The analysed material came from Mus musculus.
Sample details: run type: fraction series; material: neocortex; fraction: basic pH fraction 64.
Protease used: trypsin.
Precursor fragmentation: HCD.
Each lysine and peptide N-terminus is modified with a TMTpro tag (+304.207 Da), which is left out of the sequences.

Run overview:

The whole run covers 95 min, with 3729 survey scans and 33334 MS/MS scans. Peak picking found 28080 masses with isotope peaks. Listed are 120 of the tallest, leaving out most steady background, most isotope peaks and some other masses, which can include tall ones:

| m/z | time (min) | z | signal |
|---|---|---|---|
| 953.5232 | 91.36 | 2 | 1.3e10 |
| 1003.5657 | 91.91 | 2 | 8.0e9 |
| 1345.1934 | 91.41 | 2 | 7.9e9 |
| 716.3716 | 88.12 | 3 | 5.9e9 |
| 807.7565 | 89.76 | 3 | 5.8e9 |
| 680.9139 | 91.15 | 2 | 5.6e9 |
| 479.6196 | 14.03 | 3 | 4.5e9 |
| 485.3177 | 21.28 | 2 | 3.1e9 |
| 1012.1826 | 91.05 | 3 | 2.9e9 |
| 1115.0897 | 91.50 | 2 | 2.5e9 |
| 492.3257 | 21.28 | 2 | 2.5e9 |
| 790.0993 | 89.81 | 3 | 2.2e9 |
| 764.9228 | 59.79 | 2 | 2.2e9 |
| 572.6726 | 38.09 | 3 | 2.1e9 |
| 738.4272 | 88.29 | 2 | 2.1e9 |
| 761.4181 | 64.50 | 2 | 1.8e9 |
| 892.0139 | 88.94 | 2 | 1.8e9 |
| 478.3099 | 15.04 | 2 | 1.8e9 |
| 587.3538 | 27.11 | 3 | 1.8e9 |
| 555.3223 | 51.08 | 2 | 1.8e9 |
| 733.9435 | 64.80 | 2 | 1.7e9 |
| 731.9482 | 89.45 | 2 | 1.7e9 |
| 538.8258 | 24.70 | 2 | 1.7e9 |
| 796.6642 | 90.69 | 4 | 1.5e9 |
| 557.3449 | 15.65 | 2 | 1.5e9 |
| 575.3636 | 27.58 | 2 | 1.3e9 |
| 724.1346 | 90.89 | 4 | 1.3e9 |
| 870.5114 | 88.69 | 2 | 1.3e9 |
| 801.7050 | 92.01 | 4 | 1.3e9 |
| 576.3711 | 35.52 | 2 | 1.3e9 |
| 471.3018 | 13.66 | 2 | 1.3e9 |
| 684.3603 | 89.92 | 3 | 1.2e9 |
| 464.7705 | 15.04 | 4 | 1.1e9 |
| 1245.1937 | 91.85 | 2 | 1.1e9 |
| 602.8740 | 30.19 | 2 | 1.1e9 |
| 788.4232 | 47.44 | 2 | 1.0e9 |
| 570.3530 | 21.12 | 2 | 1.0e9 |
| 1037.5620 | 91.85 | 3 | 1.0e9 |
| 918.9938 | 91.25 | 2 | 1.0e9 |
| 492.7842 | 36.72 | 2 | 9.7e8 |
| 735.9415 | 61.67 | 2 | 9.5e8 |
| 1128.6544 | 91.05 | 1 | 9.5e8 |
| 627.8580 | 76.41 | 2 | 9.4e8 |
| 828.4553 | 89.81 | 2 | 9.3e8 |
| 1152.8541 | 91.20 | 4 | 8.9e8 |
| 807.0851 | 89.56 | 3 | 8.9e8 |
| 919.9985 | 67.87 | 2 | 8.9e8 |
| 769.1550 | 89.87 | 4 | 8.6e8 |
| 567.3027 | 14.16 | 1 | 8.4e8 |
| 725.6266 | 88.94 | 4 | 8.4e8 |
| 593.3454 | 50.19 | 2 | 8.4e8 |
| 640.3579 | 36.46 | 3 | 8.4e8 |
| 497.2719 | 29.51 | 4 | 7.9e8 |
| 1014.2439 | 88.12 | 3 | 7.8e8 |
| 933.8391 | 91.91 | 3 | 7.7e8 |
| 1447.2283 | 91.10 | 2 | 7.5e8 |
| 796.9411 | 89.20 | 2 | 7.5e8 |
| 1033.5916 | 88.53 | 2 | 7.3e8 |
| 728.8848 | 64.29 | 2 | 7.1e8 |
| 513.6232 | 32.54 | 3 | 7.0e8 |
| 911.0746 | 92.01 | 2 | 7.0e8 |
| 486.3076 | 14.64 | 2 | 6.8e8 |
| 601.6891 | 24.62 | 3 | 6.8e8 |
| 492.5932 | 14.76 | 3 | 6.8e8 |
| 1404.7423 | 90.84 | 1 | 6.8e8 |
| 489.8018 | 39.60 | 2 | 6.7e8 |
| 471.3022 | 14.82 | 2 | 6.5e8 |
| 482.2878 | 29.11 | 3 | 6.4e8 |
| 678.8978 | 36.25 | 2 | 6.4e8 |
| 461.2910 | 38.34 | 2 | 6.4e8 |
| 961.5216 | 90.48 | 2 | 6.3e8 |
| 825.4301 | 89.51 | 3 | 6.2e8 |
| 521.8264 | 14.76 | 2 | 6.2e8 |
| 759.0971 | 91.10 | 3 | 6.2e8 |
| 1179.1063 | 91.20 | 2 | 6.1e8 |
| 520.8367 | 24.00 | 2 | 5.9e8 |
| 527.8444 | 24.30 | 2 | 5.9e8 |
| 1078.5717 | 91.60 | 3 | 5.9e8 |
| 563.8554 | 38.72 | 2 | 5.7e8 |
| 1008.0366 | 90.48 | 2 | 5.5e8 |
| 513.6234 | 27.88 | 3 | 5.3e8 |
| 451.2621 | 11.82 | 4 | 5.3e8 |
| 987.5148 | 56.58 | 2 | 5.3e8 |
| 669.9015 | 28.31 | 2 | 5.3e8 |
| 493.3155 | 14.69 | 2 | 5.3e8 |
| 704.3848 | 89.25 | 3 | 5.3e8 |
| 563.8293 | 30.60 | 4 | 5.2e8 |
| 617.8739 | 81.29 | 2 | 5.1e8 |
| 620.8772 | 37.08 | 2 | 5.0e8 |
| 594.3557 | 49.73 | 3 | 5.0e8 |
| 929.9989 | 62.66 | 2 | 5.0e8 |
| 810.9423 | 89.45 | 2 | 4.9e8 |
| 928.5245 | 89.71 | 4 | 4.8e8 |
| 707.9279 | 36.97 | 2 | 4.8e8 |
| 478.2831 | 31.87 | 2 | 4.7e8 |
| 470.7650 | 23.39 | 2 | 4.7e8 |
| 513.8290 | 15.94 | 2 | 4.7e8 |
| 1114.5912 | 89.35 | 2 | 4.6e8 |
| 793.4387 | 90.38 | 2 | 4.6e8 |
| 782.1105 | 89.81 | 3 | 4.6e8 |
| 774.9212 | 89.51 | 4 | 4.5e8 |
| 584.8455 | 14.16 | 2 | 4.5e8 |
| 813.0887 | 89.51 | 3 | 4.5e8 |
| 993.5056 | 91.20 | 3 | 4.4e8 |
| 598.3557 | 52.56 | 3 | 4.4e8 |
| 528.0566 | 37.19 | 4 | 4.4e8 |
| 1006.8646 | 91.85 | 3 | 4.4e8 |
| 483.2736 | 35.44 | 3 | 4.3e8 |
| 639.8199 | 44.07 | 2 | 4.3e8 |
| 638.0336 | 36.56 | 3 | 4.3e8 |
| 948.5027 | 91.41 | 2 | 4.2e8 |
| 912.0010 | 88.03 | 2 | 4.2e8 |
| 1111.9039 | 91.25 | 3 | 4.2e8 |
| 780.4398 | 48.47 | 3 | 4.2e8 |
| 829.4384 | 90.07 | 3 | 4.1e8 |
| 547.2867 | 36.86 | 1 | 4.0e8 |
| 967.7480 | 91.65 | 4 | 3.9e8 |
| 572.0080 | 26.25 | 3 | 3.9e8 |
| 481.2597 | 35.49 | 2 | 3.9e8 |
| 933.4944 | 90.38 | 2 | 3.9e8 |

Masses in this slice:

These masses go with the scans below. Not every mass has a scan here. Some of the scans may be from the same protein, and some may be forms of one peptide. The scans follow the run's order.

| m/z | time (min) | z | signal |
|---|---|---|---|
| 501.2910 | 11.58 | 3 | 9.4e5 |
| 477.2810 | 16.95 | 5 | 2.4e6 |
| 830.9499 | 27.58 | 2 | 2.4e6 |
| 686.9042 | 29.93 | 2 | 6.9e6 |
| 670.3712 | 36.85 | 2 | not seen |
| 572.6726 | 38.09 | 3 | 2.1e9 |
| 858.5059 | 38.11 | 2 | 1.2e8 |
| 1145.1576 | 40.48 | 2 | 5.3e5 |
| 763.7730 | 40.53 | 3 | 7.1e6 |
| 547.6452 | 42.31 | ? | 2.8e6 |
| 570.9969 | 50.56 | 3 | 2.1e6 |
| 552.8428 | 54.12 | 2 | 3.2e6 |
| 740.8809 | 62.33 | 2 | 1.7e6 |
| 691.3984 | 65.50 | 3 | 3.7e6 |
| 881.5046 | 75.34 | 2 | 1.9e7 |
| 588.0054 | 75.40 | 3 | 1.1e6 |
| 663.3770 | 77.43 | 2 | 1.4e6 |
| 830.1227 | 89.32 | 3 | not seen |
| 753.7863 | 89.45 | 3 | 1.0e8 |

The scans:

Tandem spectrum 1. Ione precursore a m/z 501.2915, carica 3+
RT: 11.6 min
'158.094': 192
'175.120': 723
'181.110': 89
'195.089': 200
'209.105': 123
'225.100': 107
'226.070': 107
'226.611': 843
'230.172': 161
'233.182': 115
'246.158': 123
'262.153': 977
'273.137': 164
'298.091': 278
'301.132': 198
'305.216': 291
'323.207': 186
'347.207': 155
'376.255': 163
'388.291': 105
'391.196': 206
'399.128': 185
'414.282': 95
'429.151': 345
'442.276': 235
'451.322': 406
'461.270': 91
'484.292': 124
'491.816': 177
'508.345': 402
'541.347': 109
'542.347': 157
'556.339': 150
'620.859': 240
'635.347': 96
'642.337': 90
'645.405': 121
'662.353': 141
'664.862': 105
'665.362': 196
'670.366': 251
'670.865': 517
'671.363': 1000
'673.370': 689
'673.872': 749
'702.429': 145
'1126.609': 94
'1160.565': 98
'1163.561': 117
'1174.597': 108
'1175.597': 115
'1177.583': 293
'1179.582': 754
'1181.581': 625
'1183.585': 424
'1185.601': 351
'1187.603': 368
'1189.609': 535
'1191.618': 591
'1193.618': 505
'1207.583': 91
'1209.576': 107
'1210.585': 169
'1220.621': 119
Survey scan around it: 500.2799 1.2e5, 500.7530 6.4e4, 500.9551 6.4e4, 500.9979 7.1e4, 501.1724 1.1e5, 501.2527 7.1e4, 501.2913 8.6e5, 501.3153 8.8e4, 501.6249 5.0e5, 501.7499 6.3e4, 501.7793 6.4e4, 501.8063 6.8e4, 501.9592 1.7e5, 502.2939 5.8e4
Best hit: ASSKEESR
Estimated confidence: 80%
Source protein: Elongin-A (Eloa, Q8CB77), if the peptide is right
Fragment ions: 175.12 = y1 | 262.15 = y2 | 391.20 = y3 | 1126.61 = y7 | 376.26 = b1 | 491.82 = b4²⁺ | 556.34 = b5²⁺ | 620.86 = b6²⁺ | 158.09 = y1-NH3 | 305.22 = intact tag

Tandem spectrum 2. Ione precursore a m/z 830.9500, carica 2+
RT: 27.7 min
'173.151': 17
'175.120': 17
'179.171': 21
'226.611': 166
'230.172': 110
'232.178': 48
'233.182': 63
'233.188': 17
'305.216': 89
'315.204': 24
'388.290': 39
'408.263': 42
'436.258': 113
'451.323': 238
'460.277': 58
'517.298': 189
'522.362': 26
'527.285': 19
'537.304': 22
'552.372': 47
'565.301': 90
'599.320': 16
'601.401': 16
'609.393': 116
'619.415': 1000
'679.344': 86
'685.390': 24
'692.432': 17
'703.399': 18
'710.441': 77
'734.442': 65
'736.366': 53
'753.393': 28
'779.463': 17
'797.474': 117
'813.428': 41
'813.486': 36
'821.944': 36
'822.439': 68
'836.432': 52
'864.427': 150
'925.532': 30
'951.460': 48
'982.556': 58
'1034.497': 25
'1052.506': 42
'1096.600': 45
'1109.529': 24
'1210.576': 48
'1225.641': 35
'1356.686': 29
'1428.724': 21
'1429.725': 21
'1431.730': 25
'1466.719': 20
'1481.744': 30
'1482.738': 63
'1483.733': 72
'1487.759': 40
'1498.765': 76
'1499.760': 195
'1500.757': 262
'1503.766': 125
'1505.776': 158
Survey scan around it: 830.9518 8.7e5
Best hit: MENGQSTGTK
Estimated confidence: 99%
Source protein: Poly(U)-binding-splicing factor PUF60 (Puf60, Q3UEB3)
Fragment ions: 451.32 = y1 | 552.37 = y2 | 609.39 = y3 | 710.44 = y4 | 797.47 = y5 | 925.53 = y6 | 982.56 = y7 | 1096.60 = y8 | 1225.64 = y9 | 436.26 = b1 | 565.30 = b2 | 679.34 = b3 | 736.37 = b4 | 864.43 = b5 | 951.46 = b6 | 1052.51 = b7 | 1109.53 = b8 | 1210.58 = b9 | 692.43 = y4-H2O | 779.46 = y5-H2O | 1034.50 = b7-H2O | 408.26 = a1 | 537.30 = a2 | 836.43 = a5 | 821.94 = parent-H2O²⁺ | 822.44 = parent-NH3²⁺ | 305.22 = intact tag

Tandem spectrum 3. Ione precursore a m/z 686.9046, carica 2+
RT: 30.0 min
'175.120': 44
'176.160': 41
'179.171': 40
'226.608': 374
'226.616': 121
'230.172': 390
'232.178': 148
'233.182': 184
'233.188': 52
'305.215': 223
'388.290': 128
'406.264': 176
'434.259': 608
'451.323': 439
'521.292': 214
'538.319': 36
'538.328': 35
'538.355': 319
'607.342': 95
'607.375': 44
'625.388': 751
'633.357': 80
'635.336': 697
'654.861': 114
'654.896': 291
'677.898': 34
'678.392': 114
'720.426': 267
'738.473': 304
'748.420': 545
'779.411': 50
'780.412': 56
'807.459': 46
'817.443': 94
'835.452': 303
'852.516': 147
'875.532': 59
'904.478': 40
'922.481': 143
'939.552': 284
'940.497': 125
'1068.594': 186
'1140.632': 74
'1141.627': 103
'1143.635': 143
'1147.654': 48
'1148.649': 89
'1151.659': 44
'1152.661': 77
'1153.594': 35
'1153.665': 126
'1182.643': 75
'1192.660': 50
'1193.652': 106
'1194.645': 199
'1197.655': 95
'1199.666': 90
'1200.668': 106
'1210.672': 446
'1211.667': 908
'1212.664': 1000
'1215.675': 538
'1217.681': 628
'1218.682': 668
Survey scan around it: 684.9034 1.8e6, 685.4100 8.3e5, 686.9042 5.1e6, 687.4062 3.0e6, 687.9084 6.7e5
Best hit: ESNISSK
Estimated confidence: 75%
Alternative assignments: ESNLSSK, 20%
Source protein: BTB/POZ domain-containing protein KCTD16 (Kctd16, Q5DTY9) (or a close relative)
Fragment ions, assuming the first: 451.32 = y1 | 538.36 = y2 | 625.39 = y3 | 738.47 = y4 | 852.52 = y5 | 939.55 = y6 | 434.26 = b1 | 521.29 = b2 | 635.34 = b3 | 748.42 = b4 | 835.45 = b5 | 922.48 = b6 | 607.38 = y3-H2O | 817.44 = b5-H2O | 904.48 = b6-H2O | 406.26 = a1 | 607.34 = a3 | 720.43 = a4 | 807.46 = a5 | 677.90 = parent-H2O²⁺ | 678.39 = parent-NH3²⁺ | 305.22 = intact tag

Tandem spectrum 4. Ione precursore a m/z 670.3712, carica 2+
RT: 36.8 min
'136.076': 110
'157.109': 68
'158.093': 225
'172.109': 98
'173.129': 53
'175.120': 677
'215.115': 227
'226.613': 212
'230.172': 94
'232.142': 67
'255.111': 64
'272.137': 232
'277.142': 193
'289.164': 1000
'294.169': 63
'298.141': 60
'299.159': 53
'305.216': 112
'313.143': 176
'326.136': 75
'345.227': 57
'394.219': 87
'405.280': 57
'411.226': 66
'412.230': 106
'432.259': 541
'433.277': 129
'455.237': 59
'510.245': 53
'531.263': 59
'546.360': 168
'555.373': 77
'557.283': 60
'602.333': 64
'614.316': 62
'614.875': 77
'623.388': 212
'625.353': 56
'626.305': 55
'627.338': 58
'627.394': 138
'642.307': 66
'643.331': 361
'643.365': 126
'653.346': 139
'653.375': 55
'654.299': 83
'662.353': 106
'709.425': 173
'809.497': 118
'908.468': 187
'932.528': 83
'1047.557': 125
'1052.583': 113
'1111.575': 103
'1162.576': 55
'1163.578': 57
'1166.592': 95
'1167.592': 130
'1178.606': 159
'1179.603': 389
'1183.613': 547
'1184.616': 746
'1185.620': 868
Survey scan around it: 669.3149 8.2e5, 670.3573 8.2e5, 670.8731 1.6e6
Best hit: QLYVQDNR
Estimated confidence: 98%
Source protein: Dedicator of cytokinesis protein 1 (Dock1, Q8BUR4)
Fragment ions: 175.12 = y1 | 289.16 = y2 | 433.28 = b1 | 546.36 = b2 | 709.43 = b3 | 157.11 = y1-H2O | 158.09 = y1-NH3 | 272.14 = y2-NH3 | 405.28 = a1 | 136.08 = immonium Y | 305.22 = intact tag

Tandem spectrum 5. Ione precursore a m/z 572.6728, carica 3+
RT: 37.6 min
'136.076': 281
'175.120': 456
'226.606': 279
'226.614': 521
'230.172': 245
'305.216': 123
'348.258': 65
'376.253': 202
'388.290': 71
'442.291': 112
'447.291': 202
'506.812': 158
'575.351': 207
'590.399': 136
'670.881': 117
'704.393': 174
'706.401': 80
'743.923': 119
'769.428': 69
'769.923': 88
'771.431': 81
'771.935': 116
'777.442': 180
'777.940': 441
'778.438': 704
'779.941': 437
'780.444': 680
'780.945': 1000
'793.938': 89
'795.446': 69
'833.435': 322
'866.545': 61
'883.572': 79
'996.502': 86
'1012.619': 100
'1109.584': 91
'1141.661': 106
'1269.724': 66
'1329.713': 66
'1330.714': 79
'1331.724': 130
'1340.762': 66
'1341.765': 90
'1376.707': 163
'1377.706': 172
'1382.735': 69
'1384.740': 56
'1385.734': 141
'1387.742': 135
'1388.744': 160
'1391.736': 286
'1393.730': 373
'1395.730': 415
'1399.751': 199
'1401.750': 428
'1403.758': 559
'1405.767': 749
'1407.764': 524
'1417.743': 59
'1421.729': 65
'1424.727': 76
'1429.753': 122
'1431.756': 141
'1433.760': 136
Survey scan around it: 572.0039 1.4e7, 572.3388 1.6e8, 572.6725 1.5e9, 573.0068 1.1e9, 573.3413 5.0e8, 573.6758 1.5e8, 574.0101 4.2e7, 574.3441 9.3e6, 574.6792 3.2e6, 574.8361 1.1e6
Best hit: AAQEEYIKR
Estimated confidence: 99%
Source protein: Fructose-bisphosphate aldolase A (Aldoa, P05064)
Fragment ions: 175.12 = y1 | 883.57 = y4 | 442.29 = y4²⁺ | 1012.62 = y5 | 506.81 = y5²⁺ | 1141.66 = y6 | 1269.72 = y7 | 1340.76 = y8 | 670.88 = y8²⁺ | 376.25 = b1 | 447.29 = b2 | 575.35 = b3 | 704.39 = b4 | 833.44 = b5 | 996.50 = b6 | 1109.58 = b7 | 590.40 = y2-NH3 | 866.55 = y4-NH3 | 348.26 = a1 | 136.08 = immonium Y | 305.22 = intact tag | 1341.77 = y8+i

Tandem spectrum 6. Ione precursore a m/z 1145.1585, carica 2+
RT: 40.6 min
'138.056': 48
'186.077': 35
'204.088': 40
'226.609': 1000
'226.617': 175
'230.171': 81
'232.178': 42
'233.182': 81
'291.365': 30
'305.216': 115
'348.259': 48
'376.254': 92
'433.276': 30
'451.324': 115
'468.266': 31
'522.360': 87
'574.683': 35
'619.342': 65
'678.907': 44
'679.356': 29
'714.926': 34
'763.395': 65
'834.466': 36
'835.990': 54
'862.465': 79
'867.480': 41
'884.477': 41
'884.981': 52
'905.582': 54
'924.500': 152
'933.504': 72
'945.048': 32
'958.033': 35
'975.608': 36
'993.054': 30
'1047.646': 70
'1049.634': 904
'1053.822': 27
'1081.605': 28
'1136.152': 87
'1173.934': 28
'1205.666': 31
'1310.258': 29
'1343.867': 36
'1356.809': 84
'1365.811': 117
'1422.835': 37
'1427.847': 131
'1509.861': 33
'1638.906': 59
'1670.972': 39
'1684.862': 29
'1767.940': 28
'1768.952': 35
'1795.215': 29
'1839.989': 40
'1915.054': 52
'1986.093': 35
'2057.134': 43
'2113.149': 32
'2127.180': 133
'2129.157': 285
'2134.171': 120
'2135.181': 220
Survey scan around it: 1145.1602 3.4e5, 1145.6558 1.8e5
Best hit: AGGESGVAKGSEEAK
Estimated confidence: 99%
Source protein: Solute carrier family 12 member 2 (Slc12a2, P55012)
Fragment ions: 451.32 = y1 | 522.36 = y2 | 867.48 = y5 | 924.50 = y6 | 1356.81 = y7 | 678.91 = y7²⁺ | 1427.85 = y8 | 1670.97 = y11 | 835.99 = y11²⁺ | 376.25 = b1 | 433.28 = b2 | 619.34 = b4 | 763.40 = b6 | 862.47 = b7 | 933.50 = b8 | 1365.81 = b9 | 1422.84 = b10 | 1509.86 = b11 | 1638.91 = b12 | 1767.94 = b13 | 884.48 = b13²⁺ | 348.26 = a1 | 834.47 = a7 | 1136.15 = parent-H2O²⁺ | 305.22 = intact tag | 884.98 = b13²⁺+i | 1768.95 = b13+i

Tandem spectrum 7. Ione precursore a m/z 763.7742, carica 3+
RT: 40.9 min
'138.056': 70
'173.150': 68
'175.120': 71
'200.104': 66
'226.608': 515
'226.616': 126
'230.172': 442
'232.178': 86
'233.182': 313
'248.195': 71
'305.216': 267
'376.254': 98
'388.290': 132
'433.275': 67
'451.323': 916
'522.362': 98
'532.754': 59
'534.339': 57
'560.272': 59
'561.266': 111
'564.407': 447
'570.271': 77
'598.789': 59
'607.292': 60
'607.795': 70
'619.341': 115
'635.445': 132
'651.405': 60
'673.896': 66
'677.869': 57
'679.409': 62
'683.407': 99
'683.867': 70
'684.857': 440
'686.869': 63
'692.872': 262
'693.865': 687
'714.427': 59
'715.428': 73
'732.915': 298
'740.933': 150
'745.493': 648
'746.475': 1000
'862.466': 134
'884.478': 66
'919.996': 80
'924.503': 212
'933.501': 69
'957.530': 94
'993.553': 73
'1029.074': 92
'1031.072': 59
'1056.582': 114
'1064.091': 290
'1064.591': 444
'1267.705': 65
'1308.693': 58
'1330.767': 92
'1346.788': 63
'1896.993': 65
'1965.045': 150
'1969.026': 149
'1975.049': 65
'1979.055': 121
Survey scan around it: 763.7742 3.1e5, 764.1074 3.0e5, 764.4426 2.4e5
Same neutral mass as scan 6, at another charge and at about the same time. Recurring here: that scan's b2, b4, b7, b8, b13²⁺, y1, y2 and y6.
Best hit: AGGESGVAKGSEEAK
Estimated confidence: 99%
Source protein: Solute carrier family 12 member 2 (Slc12a2, P55012)
Fragment ions: 451.32 = y1 | 522.36 = y2 | 651.41 = y3 | 924.50 = y6 | 714.43 = y8²⁺ | 957.53 = y14²⁺ | 376.25 = b1 | 433.28 = b2 | 619.34 = b4 | 862.47 = b7 | 933.50 = b8 | 683.41 = b9²⁺ | 884.48 = b13²⁺ | 920.00 = b14²⁺ | 305.22 = intact tag

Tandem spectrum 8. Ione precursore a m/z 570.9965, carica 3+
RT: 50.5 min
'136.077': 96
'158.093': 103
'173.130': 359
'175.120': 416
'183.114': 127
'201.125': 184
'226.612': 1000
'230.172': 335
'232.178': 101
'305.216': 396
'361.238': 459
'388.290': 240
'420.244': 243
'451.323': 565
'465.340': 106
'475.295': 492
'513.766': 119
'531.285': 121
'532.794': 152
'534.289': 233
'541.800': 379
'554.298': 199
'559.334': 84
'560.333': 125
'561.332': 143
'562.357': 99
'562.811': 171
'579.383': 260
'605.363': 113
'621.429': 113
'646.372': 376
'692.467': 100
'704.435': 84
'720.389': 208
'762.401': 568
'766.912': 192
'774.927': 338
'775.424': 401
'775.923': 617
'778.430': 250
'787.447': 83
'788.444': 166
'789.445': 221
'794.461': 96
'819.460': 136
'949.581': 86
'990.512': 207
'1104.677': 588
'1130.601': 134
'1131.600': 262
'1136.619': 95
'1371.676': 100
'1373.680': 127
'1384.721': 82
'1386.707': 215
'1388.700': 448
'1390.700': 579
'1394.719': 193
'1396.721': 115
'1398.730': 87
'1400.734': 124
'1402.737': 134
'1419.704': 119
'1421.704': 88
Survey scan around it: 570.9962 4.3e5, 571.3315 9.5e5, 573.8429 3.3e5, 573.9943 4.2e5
Best hit: DGGLDLDKNR
Estimated confidence: 99%
Source protein: Rho guanine nucleotide exchange factor 17 (Arhgef17, Q80U35)
Fragment ions: 175.12 = y1 | 361.24 = y3²⁺ | 949.58 = y5 | 475.30 = y5²⁺ | 646.37 = y9²⁺ | 420.24 = b1 | 534.29 = b3 | 762.40 = b5 | 990.51 = b7 | 158.09 = y1-NH3 | 704.44 = y3-NH3 | 305.22 = intact tag

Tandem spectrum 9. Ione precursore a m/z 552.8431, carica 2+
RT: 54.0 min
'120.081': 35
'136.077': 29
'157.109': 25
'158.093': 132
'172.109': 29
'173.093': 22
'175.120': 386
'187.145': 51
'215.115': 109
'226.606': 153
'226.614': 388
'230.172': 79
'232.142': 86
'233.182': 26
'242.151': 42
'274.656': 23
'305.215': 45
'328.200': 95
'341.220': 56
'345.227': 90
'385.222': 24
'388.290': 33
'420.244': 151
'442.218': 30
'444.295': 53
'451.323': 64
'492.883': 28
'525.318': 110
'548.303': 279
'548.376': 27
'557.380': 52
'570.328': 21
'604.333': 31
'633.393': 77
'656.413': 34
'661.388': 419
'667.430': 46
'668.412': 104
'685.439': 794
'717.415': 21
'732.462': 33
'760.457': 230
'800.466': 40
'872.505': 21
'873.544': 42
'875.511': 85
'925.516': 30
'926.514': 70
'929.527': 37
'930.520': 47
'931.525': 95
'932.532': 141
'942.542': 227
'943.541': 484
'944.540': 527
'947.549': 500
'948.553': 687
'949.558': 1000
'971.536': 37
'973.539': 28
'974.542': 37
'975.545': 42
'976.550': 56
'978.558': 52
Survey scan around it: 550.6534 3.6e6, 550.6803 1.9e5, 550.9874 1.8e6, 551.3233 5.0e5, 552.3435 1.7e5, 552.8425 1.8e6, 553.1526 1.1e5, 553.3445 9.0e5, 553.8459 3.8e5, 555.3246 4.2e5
Best hit: DQLVLGR
Estimated confidence: 99%
Source protein: Platelet-derived growth factor receptor beta (Pdgfrb, P05622) (or a close relative)
Fragment ions: 175.12 = y1 | 232.14 = y2 | 345.23 = y3 | 444.30 = y4 | 557.38 = y5 | 685.44 = y6 | 420.24 = b1 | 548.30 = b2 | 661.39 = b3 | 760.46 = b4 | 873.54 = b5 | 157.11 = y1-H2O | 158.09 = y1-NH3 | 215.12 = y2-NH3 | 328.20 = y3-NH3 | 668.41 = y6-NH3 | 633.39 = a3 | 732.46 = a4 | 341.22 = QLV internal | 305.22 = intact tag

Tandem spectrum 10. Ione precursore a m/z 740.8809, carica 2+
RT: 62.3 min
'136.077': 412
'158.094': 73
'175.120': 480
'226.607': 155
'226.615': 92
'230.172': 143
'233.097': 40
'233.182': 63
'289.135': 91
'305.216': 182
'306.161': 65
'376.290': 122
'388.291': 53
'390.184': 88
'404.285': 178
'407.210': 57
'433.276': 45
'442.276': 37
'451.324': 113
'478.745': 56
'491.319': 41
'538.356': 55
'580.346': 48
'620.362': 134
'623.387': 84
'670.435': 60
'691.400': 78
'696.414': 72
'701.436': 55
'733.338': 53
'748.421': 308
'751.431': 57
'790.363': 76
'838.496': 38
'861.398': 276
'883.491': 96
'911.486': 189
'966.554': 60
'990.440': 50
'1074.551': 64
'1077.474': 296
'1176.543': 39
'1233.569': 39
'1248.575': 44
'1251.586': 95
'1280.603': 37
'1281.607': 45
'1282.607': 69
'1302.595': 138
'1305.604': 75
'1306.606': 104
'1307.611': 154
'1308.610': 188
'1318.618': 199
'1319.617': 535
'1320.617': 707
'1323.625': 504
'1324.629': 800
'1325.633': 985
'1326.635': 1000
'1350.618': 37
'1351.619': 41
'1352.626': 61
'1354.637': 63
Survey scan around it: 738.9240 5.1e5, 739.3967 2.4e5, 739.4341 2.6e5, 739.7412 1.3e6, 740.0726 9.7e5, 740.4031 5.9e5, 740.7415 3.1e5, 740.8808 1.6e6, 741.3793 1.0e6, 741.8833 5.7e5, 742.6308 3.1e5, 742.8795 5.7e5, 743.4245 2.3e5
Best hit: VSEAGYYTMR
Estimated confidence: 99%
Source protein: Platelet-derived growth factor receptor beta (Pdgfrb, P05622)
Fragment ions: 175.12 = y1 | 306.16 = y2 | 407.21 = y3 | 733.34 = y5 | 790.36 = y6 | 861.40 = y7 | 990.44 = y8 | 1077.47 = y9 | 404.29 = b1 | 491.32 = b2 | 620.36 = b3 | 691.40 = b4 | 748.42 = b5 | 911.49 = b6 | 1074.55 = b7 | 158.09 = y1-NH3 | 289.14 = y2-NH3 | 390.18 = y3-NH3 | 376.29 = a1 | 883.49 = a6 | 136.08 = immonium Y | 305.22 = intact tag

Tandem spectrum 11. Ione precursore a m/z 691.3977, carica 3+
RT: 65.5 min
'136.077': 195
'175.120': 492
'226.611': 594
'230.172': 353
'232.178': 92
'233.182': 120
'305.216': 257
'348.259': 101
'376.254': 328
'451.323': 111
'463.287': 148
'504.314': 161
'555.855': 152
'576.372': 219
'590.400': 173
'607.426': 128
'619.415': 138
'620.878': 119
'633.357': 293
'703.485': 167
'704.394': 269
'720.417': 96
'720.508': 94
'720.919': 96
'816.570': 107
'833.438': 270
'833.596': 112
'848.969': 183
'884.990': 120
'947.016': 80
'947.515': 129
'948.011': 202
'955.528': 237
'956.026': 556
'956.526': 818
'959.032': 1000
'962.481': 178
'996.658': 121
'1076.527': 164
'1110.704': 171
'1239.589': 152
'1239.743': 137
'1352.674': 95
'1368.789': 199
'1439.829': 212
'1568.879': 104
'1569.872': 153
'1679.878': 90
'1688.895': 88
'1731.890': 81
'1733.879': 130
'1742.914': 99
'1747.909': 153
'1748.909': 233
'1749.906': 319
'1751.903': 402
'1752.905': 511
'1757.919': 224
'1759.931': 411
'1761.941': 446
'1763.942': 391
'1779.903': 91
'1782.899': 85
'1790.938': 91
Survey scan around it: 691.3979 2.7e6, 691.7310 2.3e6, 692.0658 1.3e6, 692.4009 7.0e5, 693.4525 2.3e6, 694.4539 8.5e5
Best hit: AQEAEENYLIKR
Estimated confidence: 99%
Source protein: Ecotropic viral integration site 5 (Evi5, E9PWR7)
Fragment ions: 175.12 = y1 | 607.43 = y2 | 720.51 = y3 | 833.60 = y4 | 996.66 = y5 | 1110.70 = y6 | 555.86 = y6²⁺ | 1239.74 = y7 | 1368.79 = y8 | 1439.83 = y9 | 720.42 = y9²⁺ | 1568.88 = y10 | 848.97 = y11²⁺ | 376.25 = b1 | 504.31 = b2 | 633.36 = b3 | 704.39 = b4 | 833.44 = b5 | 962.48 = b6 | 1076.53 = b7 | 1239.59 = b8 | 1352.67 = b9 | 590.40 = y2-NH3 | 703.49 = y3-NH3 | 816.57 = y4-NH3 | 348.26 = a1 | 136.08 = immonium Y | 305.22 = intact tag | 720.92 = y9²⁺+i | 1569.87 = y10+i

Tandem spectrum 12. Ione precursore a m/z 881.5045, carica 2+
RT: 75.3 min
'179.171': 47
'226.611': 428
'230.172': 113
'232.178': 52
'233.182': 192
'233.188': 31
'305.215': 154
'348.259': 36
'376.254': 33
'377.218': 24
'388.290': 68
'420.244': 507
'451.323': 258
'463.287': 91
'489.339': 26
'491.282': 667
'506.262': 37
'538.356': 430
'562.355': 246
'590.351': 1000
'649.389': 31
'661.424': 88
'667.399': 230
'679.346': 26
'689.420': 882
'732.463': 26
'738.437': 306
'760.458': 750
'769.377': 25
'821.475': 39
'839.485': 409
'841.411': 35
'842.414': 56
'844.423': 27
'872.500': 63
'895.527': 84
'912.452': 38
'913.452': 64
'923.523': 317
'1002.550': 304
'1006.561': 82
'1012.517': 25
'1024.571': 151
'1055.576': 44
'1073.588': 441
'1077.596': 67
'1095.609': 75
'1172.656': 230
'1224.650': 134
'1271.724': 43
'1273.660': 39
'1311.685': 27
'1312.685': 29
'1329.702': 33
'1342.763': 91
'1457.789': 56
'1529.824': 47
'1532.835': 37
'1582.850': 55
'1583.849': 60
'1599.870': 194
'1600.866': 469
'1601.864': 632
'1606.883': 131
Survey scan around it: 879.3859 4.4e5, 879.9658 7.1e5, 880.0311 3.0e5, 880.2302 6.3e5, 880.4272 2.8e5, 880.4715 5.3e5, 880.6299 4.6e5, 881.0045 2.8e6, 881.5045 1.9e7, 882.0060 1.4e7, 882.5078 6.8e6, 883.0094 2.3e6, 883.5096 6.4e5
Best hit: DAVVAYTAESK
Estimated confidence: 99%
Source protein: Solute carrier family 12 member 2 (Slc12a2, P55012)
Fragment ions: 451.32 = y1 | 538.36 = y2 | 667.40 = y3 | 738.44 = y4 | 839.49 = y5 | 1002.55 = y6 | 1073.59 = y7 | 1172.66 = y8 | 1271.72 = y9 | 1342.76 = y10 | 420.24 = b1 | 491.28 = b2 | 590.35 = b3 | 689.42 = b4 | 760.46 = b5 | 923.52 = b6 | 1024.57 = b7 | 1095.61 = b8 | 1224.65 = b9 | 1311.69 = b10 | 649.39 = y3-H2O | 821.48 = y5-H2O | 1055.58 = y7-H2O | 1006.56 = b7-H2O | 1077.60 = b8-H2O | 463.29 = a2 | 562.36 = a3 | 661.42 = a4 | 732.46 = a5 | 895.53 = a6 | 872.50 = parent-H2O²⁺ | 305.22 = intact tag | 1312.69 = b10+i

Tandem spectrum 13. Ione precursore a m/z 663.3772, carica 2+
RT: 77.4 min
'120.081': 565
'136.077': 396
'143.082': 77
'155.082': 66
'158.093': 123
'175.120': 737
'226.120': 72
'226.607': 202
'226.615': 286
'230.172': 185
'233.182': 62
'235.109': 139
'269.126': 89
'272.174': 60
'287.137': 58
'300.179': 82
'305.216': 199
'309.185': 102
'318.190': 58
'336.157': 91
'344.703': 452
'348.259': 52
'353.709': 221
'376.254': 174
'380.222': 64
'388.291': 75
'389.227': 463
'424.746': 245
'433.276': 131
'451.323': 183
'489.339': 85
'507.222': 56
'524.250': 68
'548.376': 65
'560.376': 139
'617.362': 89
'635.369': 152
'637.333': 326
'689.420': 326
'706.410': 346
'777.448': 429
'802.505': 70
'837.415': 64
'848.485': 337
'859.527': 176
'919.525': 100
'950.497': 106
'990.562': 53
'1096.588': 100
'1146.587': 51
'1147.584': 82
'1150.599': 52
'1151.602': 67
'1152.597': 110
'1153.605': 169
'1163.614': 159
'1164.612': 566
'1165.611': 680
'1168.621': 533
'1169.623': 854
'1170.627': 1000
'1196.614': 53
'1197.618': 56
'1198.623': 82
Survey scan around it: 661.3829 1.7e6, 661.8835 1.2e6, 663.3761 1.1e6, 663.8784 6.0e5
Best hit: ALAELGYER
Estimated confidence: 99%
Source protein: Myb/SANT-like DNA-binding domain-containing protein 2 (Msantd2, Q6NZR2)
Fragment ions: 175.12 = y1 | 524.25 = y4 | 637.33 = y5 | 837.42 = y7 | 950.50 = y8 | 376.25 = b1 | 489.34 = b2 | 560.38 = b3 | 689.42 = b4 | 802.51 = b5 | 859.53 = b6 | 158.09 = y1-NH3 | 287.14 = y2-NH3 | 507.22 = y4-NH3 | 348.26 = a1 | 136.08 = immonium Y | 305.22 = intact tag

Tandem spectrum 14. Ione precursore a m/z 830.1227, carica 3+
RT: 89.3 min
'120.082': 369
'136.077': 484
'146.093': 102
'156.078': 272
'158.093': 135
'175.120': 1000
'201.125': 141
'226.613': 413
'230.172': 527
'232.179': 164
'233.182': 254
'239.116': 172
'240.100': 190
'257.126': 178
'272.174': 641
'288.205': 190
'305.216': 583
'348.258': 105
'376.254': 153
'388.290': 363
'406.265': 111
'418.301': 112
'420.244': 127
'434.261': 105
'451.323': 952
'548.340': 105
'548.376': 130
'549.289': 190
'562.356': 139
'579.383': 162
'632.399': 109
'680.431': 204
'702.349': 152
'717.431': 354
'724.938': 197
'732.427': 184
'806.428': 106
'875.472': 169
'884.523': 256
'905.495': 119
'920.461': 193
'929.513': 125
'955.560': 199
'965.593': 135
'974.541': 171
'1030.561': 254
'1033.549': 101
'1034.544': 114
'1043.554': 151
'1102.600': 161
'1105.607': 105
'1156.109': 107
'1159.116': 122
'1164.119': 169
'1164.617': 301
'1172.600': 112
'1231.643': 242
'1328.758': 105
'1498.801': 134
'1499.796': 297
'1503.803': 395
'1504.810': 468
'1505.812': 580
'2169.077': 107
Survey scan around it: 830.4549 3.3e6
Best hit: EDLEELQAQYPNRFK
Estimated confidence: 90%
Source protein: NADH-cytochrome b5 reductase 1 (Cyb5r1, Q9DB73)
Fragment ions: 451.32 = y1 | 965.59 = y5 | 434.26 = b1 | 549.29 = b2 | 920.46 = b5 | 1033.55 = b6 | 406.27 = a1 | 120.08 = immonium F | 136.08 = immonium Y | 305.22 = intact tag | 1034.54 = b6+i

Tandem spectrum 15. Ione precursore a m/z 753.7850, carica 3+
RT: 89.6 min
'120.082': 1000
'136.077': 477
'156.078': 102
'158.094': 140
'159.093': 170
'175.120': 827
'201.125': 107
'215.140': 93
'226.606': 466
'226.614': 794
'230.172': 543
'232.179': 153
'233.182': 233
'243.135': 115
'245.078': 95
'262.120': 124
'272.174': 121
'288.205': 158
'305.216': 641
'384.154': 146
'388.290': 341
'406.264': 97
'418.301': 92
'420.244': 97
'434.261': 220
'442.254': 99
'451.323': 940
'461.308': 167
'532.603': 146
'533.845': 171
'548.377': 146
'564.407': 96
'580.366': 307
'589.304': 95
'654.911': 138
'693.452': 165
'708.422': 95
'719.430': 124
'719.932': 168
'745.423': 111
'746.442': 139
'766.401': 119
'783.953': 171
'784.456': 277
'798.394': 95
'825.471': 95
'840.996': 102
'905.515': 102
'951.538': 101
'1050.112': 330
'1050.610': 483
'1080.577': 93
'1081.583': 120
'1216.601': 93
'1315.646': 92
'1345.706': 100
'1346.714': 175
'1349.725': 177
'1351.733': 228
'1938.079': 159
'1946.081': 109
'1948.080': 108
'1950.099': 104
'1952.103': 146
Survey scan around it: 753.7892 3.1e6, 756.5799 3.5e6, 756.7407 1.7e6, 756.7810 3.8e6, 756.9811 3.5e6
Best hit: EKLSIEEELEK
Estimated confidence: 99%
Source protein: BTB/POZ domain-containing protein KCTD16 (Kctd16, Q5DTY9)
Fragment ions: 451.32 = y1 | 580.37 = y2 | 693.45 = y3 | 951.54 = y5 | 1080.58 = y6 | 434.26 = b1 | 533.85 = b4²⁺ | 654.91 = b6²⁺ | 719.43 = b7²⁺ | 783.95 = b8²⁺ | 406.26 = a1 | 305.22 = intact tag | 719.93 = b7²⁺+i | 784.46 = b8²⁺+i | 1081.58 = y6+i

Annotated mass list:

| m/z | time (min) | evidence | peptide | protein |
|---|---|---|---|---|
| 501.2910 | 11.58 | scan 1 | ASSKEESR (uncertain) | Eloa, if the peptide is right |
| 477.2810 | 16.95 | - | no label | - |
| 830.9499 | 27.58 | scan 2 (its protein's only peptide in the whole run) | MENGQSTGTK | Puf60 (rests on one peptide) |
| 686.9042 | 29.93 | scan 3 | ESNISSK (I or L uncertain) | Kctd16 (or a close relative) |
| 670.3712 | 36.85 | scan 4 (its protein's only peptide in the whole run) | QLYVQDNR | Dock1 (rests on one peptide) |
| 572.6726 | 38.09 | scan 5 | AAQEEYIKR | Aldoa |
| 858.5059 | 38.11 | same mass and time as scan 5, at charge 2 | AAQEEYIKR | Aldoa |
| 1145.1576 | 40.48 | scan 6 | AGGESGVAKGSEEAK | Slc12a2 |
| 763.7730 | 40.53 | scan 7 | AGGESGVAKGSEEAK | Slc12a2 |
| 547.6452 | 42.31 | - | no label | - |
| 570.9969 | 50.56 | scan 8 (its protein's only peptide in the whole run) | DGGLDLDKNR | Arhgef17 (rests on one peptide) |
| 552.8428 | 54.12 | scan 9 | DQLVLGR | Pdgfrb (or a close relative) |
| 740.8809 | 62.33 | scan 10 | VSEAGYYTMR | Pdgfrb |
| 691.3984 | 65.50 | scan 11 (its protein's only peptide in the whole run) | AQEAEENYLIKR | Evi5 (rests on one peptide) |
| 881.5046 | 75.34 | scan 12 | DAVVAYTAESK | Slc12a2 |
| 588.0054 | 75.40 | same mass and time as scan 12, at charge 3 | DAVVAYTAESK | Slc12a2 |
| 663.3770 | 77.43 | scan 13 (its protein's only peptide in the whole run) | ALAELGYER | Msantd2 (rests on one peptide) |
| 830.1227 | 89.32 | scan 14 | EDLEELQAQYPNRFK | Cyb5r1 |
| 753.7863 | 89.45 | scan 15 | EKLSIEEELEK | Kctd16 |

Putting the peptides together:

- Scans 3 and 15: 2 peptides of BTB/POZ domain-containing protein KCTD16 (Kctd16, Q5DTY9). These scans cover residues 374-380 and 386-396 of its 427 residues. 1 of the peptides could also come from a close relative.
- Scans 6, 7 and 12: 2 peptides of Solute carrier family 12 member 2 (Slc12a2, P55012). These scans cover residues 117-131 and 263-273 of its 1205 residues.
- Scans 9 and 10: 2 peptides of Platelet-derived growth factor receptor beta (Pdgfrb, P05622). These scans cover residues 387-396 and 597-603 of its 1098 residues. 1 of the peptides could also come from a close relative.